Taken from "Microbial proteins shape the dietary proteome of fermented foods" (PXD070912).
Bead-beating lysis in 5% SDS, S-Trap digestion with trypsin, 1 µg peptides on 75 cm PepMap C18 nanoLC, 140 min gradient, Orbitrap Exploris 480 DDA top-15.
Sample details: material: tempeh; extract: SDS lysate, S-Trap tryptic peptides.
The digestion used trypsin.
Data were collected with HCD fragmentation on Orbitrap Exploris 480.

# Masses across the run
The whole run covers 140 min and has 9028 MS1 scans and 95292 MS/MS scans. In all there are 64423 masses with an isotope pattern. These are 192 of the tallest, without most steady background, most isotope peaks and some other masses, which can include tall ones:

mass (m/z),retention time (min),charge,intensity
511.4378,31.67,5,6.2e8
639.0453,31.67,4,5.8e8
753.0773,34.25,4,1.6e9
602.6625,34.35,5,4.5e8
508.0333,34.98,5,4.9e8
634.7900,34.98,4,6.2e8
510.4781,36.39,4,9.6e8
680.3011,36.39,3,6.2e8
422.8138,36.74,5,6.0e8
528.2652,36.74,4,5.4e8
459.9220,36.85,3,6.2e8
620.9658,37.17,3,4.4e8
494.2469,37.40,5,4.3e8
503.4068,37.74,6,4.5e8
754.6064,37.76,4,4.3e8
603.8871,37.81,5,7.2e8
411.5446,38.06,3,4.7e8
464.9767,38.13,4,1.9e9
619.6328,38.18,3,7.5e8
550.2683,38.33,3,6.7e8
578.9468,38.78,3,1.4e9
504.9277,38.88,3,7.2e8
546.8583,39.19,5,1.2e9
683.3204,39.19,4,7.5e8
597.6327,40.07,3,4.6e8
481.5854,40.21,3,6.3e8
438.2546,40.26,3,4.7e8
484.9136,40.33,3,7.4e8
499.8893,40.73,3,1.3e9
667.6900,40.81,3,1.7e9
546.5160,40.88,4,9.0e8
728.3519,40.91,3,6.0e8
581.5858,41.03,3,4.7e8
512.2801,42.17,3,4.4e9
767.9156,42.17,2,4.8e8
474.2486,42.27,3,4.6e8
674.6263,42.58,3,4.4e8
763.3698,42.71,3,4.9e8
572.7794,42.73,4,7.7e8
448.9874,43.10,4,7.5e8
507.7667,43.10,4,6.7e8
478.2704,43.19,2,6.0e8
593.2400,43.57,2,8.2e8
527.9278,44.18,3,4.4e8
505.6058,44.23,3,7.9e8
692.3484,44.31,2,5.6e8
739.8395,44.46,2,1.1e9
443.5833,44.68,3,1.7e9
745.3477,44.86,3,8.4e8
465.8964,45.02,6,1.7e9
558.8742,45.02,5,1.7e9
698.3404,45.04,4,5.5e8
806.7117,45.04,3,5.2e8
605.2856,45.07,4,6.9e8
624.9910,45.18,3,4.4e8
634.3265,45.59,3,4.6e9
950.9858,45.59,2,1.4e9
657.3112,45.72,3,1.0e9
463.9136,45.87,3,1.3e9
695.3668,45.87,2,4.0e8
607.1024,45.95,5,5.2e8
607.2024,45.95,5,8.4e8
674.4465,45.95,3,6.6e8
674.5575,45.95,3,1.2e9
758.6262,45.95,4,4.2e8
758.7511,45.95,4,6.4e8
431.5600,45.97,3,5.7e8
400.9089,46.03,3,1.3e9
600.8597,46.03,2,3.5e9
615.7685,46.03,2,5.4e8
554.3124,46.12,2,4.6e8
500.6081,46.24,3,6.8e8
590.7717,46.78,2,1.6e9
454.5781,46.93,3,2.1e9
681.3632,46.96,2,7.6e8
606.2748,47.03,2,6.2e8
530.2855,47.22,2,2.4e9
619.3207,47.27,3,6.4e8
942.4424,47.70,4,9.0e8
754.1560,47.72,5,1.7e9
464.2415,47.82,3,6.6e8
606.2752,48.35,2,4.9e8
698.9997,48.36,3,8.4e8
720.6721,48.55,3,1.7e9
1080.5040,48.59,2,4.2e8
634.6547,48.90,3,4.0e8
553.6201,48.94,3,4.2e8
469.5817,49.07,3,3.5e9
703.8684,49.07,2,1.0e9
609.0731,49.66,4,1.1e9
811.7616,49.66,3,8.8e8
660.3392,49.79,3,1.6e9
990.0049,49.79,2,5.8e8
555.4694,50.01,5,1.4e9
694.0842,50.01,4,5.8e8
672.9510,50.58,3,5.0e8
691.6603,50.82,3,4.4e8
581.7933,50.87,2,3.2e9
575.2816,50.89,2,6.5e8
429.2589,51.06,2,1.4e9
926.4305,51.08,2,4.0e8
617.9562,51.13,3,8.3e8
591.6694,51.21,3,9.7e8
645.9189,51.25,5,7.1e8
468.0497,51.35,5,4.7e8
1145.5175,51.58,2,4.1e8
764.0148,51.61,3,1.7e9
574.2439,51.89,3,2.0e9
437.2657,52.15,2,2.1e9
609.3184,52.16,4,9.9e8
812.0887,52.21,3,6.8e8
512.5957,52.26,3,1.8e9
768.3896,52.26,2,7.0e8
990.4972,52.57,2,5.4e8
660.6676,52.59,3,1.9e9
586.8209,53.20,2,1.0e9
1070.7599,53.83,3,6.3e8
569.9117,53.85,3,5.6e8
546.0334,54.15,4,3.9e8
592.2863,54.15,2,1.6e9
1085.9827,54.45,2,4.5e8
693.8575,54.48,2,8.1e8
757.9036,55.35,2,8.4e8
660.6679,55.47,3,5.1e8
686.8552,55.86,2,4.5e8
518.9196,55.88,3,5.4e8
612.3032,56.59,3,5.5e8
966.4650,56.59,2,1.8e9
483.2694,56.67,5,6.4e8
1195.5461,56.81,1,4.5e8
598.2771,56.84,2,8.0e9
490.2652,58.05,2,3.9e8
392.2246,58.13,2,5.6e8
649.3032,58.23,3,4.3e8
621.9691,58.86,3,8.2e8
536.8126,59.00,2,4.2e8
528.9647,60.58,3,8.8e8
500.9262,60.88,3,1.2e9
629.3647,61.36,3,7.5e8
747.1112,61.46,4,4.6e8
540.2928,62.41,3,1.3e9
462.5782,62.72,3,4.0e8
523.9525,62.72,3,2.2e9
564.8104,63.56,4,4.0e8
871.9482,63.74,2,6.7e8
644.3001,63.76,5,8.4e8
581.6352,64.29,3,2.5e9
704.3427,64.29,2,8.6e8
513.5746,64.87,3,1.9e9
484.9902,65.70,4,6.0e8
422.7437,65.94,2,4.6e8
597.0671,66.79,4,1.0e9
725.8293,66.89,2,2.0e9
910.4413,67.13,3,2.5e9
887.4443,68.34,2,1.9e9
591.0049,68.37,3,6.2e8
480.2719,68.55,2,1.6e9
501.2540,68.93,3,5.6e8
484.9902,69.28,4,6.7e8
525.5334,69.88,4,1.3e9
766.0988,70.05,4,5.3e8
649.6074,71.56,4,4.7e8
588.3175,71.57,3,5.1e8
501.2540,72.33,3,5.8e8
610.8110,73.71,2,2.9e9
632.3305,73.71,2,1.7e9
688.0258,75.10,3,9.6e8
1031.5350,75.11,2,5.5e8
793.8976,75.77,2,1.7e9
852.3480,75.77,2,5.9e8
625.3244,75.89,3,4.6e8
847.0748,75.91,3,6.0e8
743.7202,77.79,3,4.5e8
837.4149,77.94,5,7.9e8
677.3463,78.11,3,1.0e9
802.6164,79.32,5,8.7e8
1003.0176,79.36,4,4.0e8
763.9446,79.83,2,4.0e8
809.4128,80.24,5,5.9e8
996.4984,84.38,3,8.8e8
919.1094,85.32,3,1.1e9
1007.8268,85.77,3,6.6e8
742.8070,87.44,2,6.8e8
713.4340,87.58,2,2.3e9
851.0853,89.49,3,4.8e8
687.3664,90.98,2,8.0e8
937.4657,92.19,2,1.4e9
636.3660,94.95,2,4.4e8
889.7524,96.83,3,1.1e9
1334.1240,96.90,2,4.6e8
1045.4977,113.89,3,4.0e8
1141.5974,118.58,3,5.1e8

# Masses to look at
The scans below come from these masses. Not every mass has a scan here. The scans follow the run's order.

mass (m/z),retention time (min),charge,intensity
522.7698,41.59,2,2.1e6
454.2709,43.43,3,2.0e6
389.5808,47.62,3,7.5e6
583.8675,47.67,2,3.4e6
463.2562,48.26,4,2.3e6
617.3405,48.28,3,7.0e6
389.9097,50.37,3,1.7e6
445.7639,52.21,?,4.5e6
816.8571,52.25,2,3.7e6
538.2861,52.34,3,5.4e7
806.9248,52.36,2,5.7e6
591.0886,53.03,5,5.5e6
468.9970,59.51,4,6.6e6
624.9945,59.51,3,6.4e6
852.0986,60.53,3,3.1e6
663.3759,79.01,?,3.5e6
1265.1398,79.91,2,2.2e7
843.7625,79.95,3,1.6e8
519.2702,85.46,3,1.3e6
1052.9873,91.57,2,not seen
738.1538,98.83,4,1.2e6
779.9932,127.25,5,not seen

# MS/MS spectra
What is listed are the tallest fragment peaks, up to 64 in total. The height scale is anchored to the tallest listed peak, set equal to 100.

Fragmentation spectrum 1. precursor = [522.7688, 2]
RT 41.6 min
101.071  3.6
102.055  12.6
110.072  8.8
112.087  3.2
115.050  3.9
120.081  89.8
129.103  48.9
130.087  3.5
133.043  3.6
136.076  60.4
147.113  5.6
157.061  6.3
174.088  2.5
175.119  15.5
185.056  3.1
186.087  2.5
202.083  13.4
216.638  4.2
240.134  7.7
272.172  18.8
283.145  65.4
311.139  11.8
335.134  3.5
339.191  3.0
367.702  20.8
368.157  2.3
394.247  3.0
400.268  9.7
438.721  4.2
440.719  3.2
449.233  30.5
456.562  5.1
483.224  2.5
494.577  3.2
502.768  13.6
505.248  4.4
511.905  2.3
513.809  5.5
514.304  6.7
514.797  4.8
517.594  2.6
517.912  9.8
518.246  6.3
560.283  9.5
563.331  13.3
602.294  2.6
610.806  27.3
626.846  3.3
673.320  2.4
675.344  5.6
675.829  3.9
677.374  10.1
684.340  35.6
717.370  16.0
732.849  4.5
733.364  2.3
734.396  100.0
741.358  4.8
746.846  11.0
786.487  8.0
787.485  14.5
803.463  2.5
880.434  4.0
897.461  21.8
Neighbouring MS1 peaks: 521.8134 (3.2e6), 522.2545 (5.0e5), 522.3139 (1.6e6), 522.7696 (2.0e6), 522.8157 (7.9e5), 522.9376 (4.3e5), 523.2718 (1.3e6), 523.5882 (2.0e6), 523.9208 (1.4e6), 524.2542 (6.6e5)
Peak assignments:
175.119  y1+ +R
272.172  y2+ +P
400.268  y3+ +K
563.331  y4+ +Y
677.374  y5+ +N
339.191  y5++
734.396  y6+ +G
367.702  y6++
897.461  y7+ +Y
449.233  y7++
311.139  b2+ +FY
717.370  y6-NH3+
880.434  y7-NH3+
440.719  y7-NH3++
283.145  a2+
335.134  int(YGN)
112.087  Imm-R-NH3
120.081  Imm-F
136.076  Imm-Y
Plausible peptides:
  FYGNYKPR: 99%

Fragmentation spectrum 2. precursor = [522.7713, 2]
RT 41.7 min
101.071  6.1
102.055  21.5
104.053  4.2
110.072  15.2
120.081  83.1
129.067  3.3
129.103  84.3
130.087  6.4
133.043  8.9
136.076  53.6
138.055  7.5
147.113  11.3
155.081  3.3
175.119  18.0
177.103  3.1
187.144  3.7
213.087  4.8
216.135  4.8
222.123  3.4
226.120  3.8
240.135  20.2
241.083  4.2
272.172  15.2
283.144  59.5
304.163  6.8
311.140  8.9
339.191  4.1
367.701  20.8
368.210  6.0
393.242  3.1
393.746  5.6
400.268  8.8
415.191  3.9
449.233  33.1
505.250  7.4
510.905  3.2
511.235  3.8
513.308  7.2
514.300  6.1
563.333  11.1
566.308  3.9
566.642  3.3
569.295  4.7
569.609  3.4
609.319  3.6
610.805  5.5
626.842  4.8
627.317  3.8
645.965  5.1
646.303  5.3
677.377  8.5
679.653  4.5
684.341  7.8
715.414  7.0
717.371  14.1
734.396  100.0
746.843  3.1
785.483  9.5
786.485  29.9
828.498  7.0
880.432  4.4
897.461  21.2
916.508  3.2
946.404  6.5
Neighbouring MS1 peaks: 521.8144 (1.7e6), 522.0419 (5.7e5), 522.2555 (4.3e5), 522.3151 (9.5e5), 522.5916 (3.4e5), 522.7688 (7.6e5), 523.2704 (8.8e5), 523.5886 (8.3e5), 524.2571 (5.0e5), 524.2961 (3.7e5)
Same precursor as scan 1 and at about the same time. Shared peaks include scan 1's y3+, y4+, y5+, y5++, y6+, y6++, y7+ and y7++.
Peak assignments:
175.119  y1+ +R
272.172  y2+ +P
400.268  y3+ +K
563.333  y4+ +Y
677.377  y5+ +N
339.191  y5++
734.396  y6+ +G
367.701  y6++
897.461  y7+ +Y
449.233  y7++
311.140  b2+ +FY
717.371  y6-NH3+
880.432  y7-NH3+
283.144  a2+
120.081  Imm-F
136.076  Imm-Y
Plausible peptides:
  FYGNYKPR: 99%

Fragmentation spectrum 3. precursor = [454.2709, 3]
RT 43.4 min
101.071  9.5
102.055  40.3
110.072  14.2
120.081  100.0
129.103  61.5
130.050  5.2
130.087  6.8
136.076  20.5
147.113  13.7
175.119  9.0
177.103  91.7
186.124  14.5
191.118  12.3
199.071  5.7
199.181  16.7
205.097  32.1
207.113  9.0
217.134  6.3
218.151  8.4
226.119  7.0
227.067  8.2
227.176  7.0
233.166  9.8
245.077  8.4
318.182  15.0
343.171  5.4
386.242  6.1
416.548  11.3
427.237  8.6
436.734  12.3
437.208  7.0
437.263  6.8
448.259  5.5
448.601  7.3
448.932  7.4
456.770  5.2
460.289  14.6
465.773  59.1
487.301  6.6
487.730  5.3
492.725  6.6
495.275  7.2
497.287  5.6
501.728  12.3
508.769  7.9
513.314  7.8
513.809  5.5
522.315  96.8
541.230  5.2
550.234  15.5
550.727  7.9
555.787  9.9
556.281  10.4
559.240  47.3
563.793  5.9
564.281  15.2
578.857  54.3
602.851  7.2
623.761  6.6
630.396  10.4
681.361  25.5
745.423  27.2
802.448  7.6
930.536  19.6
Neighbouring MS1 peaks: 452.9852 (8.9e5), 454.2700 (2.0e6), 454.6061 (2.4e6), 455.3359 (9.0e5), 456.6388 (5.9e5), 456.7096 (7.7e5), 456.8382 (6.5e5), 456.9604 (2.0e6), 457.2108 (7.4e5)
Peak assignments:
147.113  y1+ +K
218.151  y2+ +A
460.289  y4+ +NK
630.396  y6+ +AV
745.423  y7+ +D
437.263  y8++ +K
930.536  y9+ +G
465.773  y9++
522.315  y10++ +L
578.857  y11++ +I
386.242  y11+++
205.097  b2+ +GF
318.182  b3+ +I
802.448  b8+
129.103  y1-H2O+
130.087  y1-NH3+
456.770  y9-H2O++
513.314  y10-H2O++
177.103  a2+
186.124  int(GK)
199.181  int(IL-CO)
227.176  int(IL)
120.081  Imm-F
Plausible peptides:
  GFILGKDAVNKAK: 99%

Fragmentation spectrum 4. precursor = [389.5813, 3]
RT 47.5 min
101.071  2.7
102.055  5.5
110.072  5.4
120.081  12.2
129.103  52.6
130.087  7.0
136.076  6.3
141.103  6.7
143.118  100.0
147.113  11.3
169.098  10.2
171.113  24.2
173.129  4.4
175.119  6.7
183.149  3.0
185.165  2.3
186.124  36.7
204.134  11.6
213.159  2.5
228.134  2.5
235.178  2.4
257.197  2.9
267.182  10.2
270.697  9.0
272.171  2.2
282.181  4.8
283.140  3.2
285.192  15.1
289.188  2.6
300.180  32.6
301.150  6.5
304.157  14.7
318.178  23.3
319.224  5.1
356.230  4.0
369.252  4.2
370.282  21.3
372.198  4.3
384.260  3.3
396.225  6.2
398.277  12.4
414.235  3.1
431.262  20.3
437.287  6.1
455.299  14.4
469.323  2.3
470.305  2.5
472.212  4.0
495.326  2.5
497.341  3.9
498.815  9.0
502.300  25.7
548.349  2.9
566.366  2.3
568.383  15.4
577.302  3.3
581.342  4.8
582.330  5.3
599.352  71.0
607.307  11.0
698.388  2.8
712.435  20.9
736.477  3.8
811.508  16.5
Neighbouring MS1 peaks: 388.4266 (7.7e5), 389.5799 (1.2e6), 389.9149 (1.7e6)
Peak assignments:
147.113  y1+ +K
204.134  y2+ +G
318.178  y3+ +N
431.262  y4+ +L
502.300  y5+ +A
599.352  y6+ +P
300.180  y6++
712.435  y7+ +L
811.508  y8+ +V
470.305  y9++ +K
498.815  y10++ +G
548.349  y11++ +V
171.113  b2+ +AV
228.134  b3+ +G
356.230  b4+ +K
455.299  b5+ +V
568.383  b6+ +L
736.477  b8+ +PA
129.103  y1-H2O+
130.087  y1-NH3+
186.124  y2-H2O+
301.150  y3-NH3+
414.235  y4-NH3+
582.330  y6-NH3+
437.287  b5-H2O+
143.118  a2+
141.103  int(PA-CO)
169.098  int(PA)
185.165  int(VL-CO)
213.159  int(VL)
282.181  int(LPA)
285.192  int(VGK)
384.260  int(VGKV)
396.225  int(PALN)
398.277  int(GKVL)
Plausible peptides:
  AVGKVLPALNGK: 99%

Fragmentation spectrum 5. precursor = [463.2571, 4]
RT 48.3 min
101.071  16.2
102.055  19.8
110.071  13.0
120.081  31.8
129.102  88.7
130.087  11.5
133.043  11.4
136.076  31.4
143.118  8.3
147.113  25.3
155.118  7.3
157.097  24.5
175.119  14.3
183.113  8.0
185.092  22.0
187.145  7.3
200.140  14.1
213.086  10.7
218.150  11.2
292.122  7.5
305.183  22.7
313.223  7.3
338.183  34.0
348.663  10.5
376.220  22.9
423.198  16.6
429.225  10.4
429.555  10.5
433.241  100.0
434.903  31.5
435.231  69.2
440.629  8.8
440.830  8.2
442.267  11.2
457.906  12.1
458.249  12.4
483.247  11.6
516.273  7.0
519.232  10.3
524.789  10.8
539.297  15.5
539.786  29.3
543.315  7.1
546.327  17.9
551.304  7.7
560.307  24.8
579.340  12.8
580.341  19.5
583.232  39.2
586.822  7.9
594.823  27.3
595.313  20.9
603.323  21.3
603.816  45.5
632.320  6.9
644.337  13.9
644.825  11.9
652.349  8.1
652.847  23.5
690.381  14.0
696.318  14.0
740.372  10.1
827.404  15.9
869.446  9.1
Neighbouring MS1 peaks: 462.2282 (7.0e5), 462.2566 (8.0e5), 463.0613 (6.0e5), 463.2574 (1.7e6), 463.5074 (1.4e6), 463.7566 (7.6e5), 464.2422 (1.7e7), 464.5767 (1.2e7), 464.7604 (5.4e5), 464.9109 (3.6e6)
Peak assignments:
147.113  y1+ +K
218.150  y2+ +A
305.183  y3+ +S
376.220  y4+ +A
433.241  y5+ +G
546.327  y6+ +I
200.140  b2+ +KA
313.223  b3+ +I
442.267  b4+ +E
543.315  b5+ +T
690.381  b6+ +F
524.789  b9++ +KET
560.307  b10++ +A
652.847  b12++ +AN
129.102  y1-H2O+
130.087  y1-NH3+
183.113  b2-NH3+
516.273  b9-NH3++
551.304  b10-H2O++
586.822  b11-H2O++
644.337  b12-NH3++
102.055  Imm-E
120.081  Imm-F
Plausible peptides:
  KAIETFKETAANIGASAK: 99%

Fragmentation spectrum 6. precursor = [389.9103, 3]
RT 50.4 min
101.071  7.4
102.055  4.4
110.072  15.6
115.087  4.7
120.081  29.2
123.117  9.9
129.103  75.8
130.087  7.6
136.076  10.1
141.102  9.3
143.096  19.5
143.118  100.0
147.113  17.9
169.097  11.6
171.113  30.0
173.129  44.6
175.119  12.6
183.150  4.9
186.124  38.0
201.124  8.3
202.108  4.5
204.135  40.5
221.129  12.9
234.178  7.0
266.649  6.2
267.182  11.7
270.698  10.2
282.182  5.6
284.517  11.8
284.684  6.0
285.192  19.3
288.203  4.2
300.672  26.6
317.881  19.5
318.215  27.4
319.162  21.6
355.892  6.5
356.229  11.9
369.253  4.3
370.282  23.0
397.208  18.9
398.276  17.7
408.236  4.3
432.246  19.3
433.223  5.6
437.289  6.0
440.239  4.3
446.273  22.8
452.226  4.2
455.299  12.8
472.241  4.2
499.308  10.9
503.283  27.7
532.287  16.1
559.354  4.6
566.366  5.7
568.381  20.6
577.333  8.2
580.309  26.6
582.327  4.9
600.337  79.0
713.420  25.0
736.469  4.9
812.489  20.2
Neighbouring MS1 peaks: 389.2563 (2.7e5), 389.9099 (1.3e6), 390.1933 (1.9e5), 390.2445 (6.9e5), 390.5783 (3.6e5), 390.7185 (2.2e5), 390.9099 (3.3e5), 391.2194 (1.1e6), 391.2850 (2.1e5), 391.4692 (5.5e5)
Compared with scan 4, this peptide measures about 0.99 Da heavier. Recurring here: scan 4's b2+, b4+, b5+, b6+, b8+, y1+ and y2+. Moved by the same mass, divided by the ion's charge: that scan's y3+ to 319.162, y4+ to 432.246, y5+ to 503.283, y6+ to 600.337, y6++ to 300.672.
Peak assignments:
147.113  y1+ +K
204.135  y2+ +G
319.162  y3+ +N[Deamidated]
432.246  y4+ +L
503.283  y5+ +A
600.337  y6+ +P
300.672  y6++
713.420  y7+ +L
812.489  y8+ +V
499.308  y10++ +GK
171.113  b2+ +AV
356.229  b4+ +GK
455.299  b5+ +V
568.381  b6+ +L
736.469  b8+ +PA
129.103  y1-H2O+
130.087  y1-NH3+
186.124  y2-H2O+
437.289  b5-H2O+
143.118  a2+
141.102  int(PA-CO)
169.097  int(PA)
282.182  int(LPA)
285.192  int(VGK)
397.208  int(PALN[Deamidated])
398.276  int(GKVL)
Plausible peptides:
  AVGKVLPALN[Deamidated]GK: 99%

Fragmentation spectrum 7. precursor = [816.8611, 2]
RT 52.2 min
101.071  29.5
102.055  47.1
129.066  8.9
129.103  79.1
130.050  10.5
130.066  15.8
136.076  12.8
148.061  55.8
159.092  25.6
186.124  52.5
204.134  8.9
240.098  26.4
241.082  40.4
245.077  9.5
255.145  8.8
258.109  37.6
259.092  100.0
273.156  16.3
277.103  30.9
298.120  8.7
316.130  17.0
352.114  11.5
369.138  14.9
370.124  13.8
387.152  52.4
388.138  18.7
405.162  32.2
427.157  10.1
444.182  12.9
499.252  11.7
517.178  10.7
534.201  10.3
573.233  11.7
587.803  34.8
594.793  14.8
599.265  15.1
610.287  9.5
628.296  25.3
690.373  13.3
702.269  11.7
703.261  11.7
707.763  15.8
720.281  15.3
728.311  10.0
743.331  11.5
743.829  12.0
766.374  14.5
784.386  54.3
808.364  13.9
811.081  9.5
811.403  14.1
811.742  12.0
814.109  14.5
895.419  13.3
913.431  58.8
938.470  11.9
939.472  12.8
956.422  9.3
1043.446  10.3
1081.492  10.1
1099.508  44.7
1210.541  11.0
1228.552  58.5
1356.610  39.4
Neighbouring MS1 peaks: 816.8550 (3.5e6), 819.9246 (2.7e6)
Peak assignments:
148.061  y1+ +E
277.103  y2+ +E
405.162  y3+ +Q
534.201  y4+ +E
720.281  y5+ +W
186.124  b2+ +GK
273.156  b3+ +S
499.252  b5+ +PE
628.296  b6+ +E
784.386  b8+ +GV
913.431  b9+ +E
1099.508  b10+ +W
1228.552  b11+ +E
1356.610  b12+ +Q
743.331  b13++ +E
130.050  y1-H2O+
259.092  y2-H2O+
387.152  y3-H2O+
388.138  y3-NH3+
517.178  y4-NH3+
702.269  y5-H2O+
703.261  y5-NH3+
255.145  b3-H2O+
610.287  b6-H2O+
766.374  b8-H2O+
895.419  b9-H2O+
1081.492  b10-H2O+
1210.541  b11-H2O+
240.098  int(EQ-H2O)
258.109  int(EQ)
298.120  int(EW-H2O)
316.130  int(EW)
573.233  int(EWEQ)
101.071  Imm-Q
102.055  Imm-E
159.092  Imm-W
743.829  b13++ M+1
Plausible peptides:
  GKSPEEGVEWEQEE: 99%

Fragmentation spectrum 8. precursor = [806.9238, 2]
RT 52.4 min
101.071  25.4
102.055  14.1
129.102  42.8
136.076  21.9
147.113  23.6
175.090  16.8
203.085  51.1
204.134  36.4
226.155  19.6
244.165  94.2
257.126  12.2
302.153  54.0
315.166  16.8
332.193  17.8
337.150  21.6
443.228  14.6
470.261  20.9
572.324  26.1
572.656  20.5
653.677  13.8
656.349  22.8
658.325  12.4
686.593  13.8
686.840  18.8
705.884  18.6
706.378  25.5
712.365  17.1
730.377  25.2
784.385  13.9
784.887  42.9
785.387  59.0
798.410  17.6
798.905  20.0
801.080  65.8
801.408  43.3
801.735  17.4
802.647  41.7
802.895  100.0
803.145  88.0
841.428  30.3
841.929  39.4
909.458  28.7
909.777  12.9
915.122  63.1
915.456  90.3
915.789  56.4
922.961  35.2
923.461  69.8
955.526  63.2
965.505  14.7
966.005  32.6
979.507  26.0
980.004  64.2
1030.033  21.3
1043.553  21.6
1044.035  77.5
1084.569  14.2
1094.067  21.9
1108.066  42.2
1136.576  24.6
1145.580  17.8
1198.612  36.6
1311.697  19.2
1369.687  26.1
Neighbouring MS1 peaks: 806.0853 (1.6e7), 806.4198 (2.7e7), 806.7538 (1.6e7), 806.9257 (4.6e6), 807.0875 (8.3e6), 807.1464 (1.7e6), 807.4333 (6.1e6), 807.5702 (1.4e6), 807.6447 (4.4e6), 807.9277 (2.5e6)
Peak assignments:
147.113  y1+ +K
244.165  y2+ +P
470.261  y4+ +PE
730.377  y6+ +PY
955.526  y8+ +PK
1084.569  y9+ +E
1198.612  y10+ +N
1311.697  y11+ +L
656.349  y11++
705.884  y12++ +V
203.085  b2+ +MA
302.153  b3+ +V
658.325  b6+ +LNE
1369.687  b12+
129.102  y1-H2O+
226.155  y2-H2O+
712.365  y6-H2O+
175.090  a2+
798.410  precursor-NH3++
102.055  Imm-E
136.076  Imm-Y
Plausible peptides:
  MAVLNEPKPYPEPK: 99%

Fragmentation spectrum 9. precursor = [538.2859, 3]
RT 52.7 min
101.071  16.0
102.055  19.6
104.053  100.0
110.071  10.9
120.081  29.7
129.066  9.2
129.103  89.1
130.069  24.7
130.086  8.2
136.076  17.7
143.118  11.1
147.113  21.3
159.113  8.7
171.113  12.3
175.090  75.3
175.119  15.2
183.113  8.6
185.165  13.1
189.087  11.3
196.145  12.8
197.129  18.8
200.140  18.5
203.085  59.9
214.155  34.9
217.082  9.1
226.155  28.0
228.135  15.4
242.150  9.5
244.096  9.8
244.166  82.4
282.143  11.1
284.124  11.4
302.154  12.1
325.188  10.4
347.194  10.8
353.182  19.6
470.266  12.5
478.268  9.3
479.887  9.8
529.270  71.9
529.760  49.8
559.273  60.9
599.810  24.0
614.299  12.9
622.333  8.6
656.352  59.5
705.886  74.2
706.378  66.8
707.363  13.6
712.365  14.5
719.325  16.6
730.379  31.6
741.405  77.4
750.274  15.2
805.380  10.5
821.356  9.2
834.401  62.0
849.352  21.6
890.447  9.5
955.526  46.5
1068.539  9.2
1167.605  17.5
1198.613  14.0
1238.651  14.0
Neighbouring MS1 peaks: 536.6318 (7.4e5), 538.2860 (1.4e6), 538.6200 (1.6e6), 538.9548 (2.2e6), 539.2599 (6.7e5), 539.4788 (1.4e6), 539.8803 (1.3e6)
The same neutral mass as scan 8, in a different charge state and at about the same time. Shared peaks include that scan's y1+, y2+, y4+, y6+, y8+, y10+, y11++ and y12++.
Peak assignments:
147.113  y1+ +K
244.166  y2+ +P
470.266  y4+ +PE
730.379  y6+ +PY
955.526  y8+ +PK
478.268  y8++
1198.613  y10+ +NE
599.810  y10++
656.352  y11++ +L
705.886  y12++ +V
741.405  y13++ +A
203.085  b2+ +MA
302.154  b3+ +V
129.103  y1-H2O+
130.086  y1-NH3+
226.155  y2-H2O+
712.365  y6-H2O+
175.090  a2+
143.118  int(AV-CO)
171.113  int(AV)
200.140  int(LN-CO)
228.135  int(LN)
244.096  int(NE)
102.055  Imm-E
104.053  Imm-M
136.076  Imm-Y
Plausible peptides:
  MAVLNEPKPYPEPK: 99%

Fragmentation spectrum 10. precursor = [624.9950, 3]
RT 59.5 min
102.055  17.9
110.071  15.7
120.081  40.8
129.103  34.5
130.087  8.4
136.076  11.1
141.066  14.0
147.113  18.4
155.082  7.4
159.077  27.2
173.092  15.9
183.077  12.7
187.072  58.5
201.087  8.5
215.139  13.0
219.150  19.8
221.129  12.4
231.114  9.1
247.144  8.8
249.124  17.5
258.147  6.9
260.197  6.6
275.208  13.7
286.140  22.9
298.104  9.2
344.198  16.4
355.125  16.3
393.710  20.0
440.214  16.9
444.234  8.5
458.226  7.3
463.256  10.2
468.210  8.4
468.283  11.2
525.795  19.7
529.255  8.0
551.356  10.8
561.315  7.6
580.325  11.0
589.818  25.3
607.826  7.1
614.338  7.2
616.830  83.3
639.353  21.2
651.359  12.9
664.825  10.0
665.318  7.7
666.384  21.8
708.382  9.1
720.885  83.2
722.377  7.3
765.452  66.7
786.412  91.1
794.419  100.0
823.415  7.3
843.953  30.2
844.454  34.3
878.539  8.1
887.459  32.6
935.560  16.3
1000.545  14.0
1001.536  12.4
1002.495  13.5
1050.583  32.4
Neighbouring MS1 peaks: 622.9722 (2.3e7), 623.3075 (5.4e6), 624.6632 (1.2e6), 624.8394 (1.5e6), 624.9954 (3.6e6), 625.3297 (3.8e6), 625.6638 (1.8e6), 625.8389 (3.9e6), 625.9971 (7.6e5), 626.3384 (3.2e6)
Peak assignments:
147.113  y1+ +K
260.197  y2+ +L
589.818  y10++
639.353  y11++ +V
720.885  y12++ +Y
794.419  y13++ +F
843.953  y14++ +V
187.072  b2+ +GE
286.140  b3+ +V
129.103  y1-H2O+
130.087  y1-NH3+
159.077  a2+
258.147  a3+
102.055  Imm-E
110.071  Imm-H
120.081  Imm-F
136.076  Imm-Y
844.454  y14++ M+1
Plausible peptides:
  GEVFYVPRDENLGHLK: 90%

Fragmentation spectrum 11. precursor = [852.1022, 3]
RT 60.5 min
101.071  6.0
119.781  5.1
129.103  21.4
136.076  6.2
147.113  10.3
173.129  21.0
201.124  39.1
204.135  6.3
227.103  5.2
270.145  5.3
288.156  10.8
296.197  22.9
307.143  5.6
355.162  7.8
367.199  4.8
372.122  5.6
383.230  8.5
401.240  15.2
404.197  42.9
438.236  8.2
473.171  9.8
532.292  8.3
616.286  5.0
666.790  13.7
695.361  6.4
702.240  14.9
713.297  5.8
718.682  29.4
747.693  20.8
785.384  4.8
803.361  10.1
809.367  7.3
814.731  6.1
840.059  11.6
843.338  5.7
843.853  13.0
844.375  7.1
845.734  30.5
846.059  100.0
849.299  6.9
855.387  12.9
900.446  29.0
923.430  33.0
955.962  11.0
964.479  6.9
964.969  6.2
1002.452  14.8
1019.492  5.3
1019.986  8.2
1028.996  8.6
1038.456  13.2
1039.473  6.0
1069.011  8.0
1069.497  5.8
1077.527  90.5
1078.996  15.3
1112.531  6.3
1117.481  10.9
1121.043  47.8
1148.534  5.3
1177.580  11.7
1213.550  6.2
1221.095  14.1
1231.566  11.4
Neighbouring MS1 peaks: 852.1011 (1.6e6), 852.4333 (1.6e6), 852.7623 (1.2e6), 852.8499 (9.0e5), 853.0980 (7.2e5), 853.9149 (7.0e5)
Peak assignments:
147.113  y1+ +K
204.135  y2+ +G
367.199  y3+ +Y
438.236  y4+ +A
713.297  y6+ +C[Carbamidomethyl]D
923.430  y8+ +PI
1038.456  y9+ +D
900.446  y16++
964.479  y17++ +Q
1028.996  y18++ +E
1077.527  y19++ +P
1121.043  y20++ +S
747.693  y20+++
1177.580  y21++ +I
785.384  y21+++
1221.095  y22++ +S
201.124  b2+ +IS
401.240  b4+ +IS
129.103  y1-H2O+
1148.534  y10-H2O+
955.962  y17-NH3++
1019.986  y18-H2O++
1069.011  y19-NH3++
1112.531  y20-NH3++
296.197  b3-H2O+
383.230  b4-H2O+
173.129  a2+
227.103  int(PE)
270.145  int(SIS-H2O)
288.156  int(SIS)
355.162  int(PEQ)
101.071  Imm-Q
136.076  Imm-Y
Plausible peptides:
  ISISPEQPTHANLKDPIC[Carbamidomethyl]DAYGK: 90%

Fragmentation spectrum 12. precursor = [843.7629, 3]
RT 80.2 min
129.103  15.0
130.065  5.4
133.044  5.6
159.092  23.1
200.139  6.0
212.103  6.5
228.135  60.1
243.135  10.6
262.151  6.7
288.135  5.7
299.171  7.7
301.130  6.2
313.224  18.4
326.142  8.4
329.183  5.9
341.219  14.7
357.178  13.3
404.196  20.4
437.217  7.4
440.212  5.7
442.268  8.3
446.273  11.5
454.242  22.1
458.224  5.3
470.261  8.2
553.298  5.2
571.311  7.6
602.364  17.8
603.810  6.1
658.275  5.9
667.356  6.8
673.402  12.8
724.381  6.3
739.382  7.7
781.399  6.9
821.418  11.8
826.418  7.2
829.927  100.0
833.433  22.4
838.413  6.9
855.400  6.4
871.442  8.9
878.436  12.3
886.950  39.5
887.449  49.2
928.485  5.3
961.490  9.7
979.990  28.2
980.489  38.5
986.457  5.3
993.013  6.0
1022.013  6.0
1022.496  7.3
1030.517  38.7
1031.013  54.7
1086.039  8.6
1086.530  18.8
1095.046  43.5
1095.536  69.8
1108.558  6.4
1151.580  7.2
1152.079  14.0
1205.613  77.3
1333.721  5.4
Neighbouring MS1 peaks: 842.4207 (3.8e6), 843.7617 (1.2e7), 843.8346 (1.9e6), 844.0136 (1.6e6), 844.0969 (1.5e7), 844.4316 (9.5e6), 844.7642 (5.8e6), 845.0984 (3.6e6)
Peak assignments:
262.151  y2+ +SR
446.273  y4+ +AL
602.364  y6+ +GV
673.402  y7+ +A
833.433  y8+ +C[Carbamidomethyl]
961.490  y9+ +Q
1108.558  y10+ +F
1205.613  y11+ +P
1333.721  y12+ +K
667.356  y12++
724.381  y13++ +N
781.399  y14++ +N
829.927  y15++ +P
886.950  y16++ +N
979.990  y17++ +W
1030.517  y18++ +T
1095.046  y19++ +E
1151.580  y20++ +I
228.135  b3+ +GGL
341.219  b4+ +I
470.261  b5+ +E
571.311  b6+ +T
871.442  b8+ +WN
821.418  y15-NH3++
878.436  y16-NH3++
1086.039  y19-H2O++
1086.530  y19-NH3++
553.298  b6-H2O+
739.382  b7-H2O+
200.139  a3+
313.224  a4+
442.268  a5+
212.103  int(NP)
243.135  int(IE)
288.135  int(TW)
299.171  int(AGVA)
301.130  int(WN)
454.242  int(PNNK)
133.044  Imm-C(cam)
159.092  Imm-W
887.449  y16++ M+1
980.489  y17++ M+1
1031.013  y18++ M+1
1152.079  y20++ M+1
Plausible peptides:
  GGLIETWNPNNKPFQC[Carbamidomethyl]AGVALSR: 99%

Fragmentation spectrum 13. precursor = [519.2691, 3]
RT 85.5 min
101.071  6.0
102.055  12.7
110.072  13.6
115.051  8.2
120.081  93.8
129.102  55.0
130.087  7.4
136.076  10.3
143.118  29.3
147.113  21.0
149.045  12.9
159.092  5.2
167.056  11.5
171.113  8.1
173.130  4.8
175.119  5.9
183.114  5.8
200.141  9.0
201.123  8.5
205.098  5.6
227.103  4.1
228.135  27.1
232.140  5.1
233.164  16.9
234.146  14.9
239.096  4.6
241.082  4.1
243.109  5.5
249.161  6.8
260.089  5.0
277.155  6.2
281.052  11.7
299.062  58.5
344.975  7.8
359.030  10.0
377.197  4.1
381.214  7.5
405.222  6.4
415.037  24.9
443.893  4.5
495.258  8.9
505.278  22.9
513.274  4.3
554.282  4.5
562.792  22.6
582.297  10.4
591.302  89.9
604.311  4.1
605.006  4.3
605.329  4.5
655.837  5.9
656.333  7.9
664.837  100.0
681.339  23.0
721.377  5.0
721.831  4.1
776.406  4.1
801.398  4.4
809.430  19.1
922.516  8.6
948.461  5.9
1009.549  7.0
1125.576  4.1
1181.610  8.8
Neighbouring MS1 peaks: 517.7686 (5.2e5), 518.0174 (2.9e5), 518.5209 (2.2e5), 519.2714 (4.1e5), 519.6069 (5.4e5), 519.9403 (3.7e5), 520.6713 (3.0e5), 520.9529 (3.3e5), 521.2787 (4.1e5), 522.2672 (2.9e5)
Peak assignments:
147.113  y1+ +K
234.146  y2+ +S
381.214  y3+ +F
495.258  y4+ +N
681.339  y5+ +W
809.430  y6+ +K
405.222  y6++
922.516  y7+ +I
1009.549  y8+ +S
505.278  y8++
562.792  y9++ +D
591.302  y10++ +G
664.837  y11++ +F
721.377  y12++ +L
115.051  b2+ +GG
228.135  b3+ +L
129.102  y1-H2O+
130.087  y1-NH3+
554.282  y9-NH3++
582.297  y10-H2O++
655.837  y11-H2O++
200.141  a3+
143.118  int(GL-CO)
171.113  int(GL)
173.130  int(SI-CO)
183.114  int(SI-H2O)
201.123  int(SI)
205.098  int(FG)
260.089  int(GDS)
120.081  Imm-F
159.092  Imm-W
656.333  y11-H2O++ M+1
Plausible peptides:
  GGLFGDSIKWNFSK: 99%

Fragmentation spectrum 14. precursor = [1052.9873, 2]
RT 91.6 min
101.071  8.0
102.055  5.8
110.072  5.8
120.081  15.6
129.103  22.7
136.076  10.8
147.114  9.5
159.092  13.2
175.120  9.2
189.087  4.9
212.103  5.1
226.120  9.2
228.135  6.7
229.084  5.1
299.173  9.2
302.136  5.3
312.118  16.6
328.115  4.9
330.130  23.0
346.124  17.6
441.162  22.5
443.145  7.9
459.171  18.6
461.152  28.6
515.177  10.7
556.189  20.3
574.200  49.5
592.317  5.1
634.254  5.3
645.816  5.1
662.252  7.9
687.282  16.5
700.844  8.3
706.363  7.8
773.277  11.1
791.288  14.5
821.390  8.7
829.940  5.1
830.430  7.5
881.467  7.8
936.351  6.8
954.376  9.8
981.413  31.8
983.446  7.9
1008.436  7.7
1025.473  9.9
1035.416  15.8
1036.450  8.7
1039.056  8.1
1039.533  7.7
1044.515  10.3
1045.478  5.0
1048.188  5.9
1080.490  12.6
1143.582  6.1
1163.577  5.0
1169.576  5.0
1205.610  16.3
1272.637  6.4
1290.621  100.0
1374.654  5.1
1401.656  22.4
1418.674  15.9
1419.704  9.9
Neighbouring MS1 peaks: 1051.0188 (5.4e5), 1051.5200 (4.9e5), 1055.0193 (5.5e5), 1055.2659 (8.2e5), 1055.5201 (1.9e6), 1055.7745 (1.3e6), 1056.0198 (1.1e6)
Peak assignments:
147.114  y1+ +K
592.317  y6+
706.363  y7+ +N
821.390  y8+ +D
981.413  y9+ +C[Carbamidomethyl]
1080.490  y10+ +V
1290.621  y12+ +PL
645.816  y12++
1418.674  y13+ +Q
229.084  b2+ +[Acetyl]-AD
330.130  b3+ +T
459.171  b4+ +E
574.200  b5+ +D
687.282  b6+ +I
1025.473  b9+ +QPL
129.103  y1-H2O+
1401.656  y13-NH3+
700.844  y13-H2O++
312.118  b3-H2O+
441.162  b4-H2O+
556.189  b5-H2O+
1008.436  b9-NH3+
302.136  a3+
226.120  int(QP)
328.115  int(DTE-H2O)
346.124  int(DTE)
461.152  int(DTED)
101.071  Imm-Q
102.055  Imm-E
Plausible peptides:
  [Acetyl]-ADTEDIQPLVC[Carbamidomethyl]DNGTGMVK: 99%

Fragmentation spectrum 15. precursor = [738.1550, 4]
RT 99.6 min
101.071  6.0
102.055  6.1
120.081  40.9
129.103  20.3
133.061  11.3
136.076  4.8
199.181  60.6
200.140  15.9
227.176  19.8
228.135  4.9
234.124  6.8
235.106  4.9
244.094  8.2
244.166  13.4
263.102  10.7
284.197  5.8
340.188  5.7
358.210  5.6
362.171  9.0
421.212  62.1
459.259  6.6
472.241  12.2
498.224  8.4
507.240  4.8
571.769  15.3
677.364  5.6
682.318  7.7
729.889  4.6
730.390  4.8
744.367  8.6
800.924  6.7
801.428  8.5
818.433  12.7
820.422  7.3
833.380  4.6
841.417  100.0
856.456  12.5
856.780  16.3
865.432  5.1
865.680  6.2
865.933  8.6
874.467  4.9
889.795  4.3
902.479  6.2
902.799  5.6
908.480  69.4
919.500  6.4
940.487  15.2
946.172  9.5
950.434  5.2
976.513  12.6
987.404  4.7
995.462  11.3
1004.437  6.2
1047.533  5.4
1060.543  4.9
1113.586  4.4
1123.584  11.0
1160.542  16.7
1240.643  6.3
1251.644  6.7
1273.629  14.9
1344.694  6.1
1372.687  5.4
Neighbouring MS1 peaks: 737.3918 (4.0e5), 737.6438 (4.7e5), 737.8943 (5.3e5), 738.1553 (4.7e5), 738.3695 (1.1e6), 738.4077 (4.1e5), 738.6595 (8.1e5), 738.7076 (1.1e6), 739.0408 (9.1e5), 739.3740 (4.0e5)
Peak assignments:
244.166  y2+ +PK
358.210  y3+ +N
820.422  y7+
919.500  y8+ +V
976.513  y9+ +G
1123.584  y10+ +F
1251.644  y11+ +Q
1113.586  y19++
856.456  y22+++ +DLL
908.480  y24+++ +GV
946.172  y25+++ +I
227.176  b2+ +II
284.197  b3+ +G
129.103  y1-H2O+
902.479  y8-NH3+
1344.694  b24-H2O++
199.181  a2+
362.171  int(DFV)
101.071  Imm-Q
102.055  Imm-E
120.081  Imm-F
Plausible peptides:
  IIGVDLLTNRFEQAKQFGVTDFVNPK: 90%

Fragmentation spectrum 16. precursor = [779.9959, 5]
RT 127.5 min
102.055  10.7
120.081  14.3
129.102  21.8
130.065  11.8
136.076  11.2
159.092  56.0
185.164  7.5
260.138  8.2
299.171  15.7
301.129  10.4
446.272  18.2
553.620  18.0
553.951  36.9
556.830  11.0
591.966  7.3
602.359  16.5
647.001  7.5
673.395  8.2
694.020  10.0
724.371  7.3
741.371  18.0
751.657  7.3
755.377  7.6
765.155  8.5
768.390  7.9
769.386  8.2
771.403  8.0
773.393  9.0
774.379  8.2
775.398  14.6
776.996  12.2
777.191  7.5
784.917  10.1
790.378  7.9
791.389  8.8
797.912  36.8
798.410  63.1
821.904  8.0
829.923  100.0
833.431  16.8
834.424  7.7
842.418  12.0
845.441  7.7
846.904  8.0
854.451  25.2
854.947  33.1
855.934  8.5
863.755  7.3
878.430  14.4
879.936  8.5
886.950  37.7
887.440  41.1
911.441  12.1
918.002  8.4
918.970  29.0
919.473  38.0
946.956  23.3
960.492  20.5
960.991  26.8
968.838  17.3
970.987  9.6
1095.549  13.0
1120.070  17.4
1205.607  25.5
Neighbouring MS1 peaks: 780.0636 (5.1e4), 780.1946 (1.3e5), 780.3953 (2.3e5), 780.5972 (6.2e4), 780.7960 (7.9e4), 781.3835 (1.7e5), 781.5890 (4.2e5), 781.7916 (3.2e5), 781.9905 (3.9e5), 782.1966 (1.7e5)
Peak assignments: none made
Plausible peptides: unidentified

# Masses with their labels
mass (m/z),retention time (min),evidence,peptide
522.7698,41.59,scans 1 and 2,FYGNYKPR
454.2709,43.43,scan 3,GFILGKDAVNKAK
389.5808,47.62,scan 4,AVGKVLPALNGK
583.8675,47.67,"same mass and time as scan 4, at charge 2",AVGKVLPALNGK
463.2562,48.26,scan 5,KAIETFKETAANIGASAK
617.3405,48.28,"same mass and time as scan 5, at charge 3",KAIETFKETAANIGASAK
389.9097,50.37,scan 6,AVGKVLPALN[Deamidated]GK
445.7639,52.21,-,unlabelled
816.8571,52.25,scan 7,GKSPEEGVEWEQEE
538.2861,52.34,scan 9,MAVLNEPKPYPEPK
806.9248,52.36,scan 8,MAVLNEPKPYPEPK
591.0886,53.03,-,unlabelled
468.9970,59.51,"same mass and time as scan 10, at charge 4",GEVFYVPRDENLGHLK
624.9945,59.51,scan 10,GEVFYVPRDENLGHLK
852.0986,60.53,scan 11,ISISPEQPTHANLKDPIC[Carbamidomethyl]DAYGK
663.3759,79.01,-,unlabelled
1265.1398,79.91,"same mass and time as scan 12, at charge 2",GGLIETWNPNNKPFQC[Carbamidomethyl]AGVALSR
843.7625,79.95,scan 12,GGLIETWNPNNKPFQC[Carbamidomethyl]AGVALSR
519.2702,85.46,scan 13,GGLFGDSIKWNFSK
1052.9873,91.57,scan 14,[Acetyl]-ADTEDIQPLVC[Carbamidomethyl]DNGTGMVK
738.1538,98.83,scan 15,IIGVDLLTNRFEQAKQFGVTDFVNPK
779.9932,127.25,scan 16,unlabelled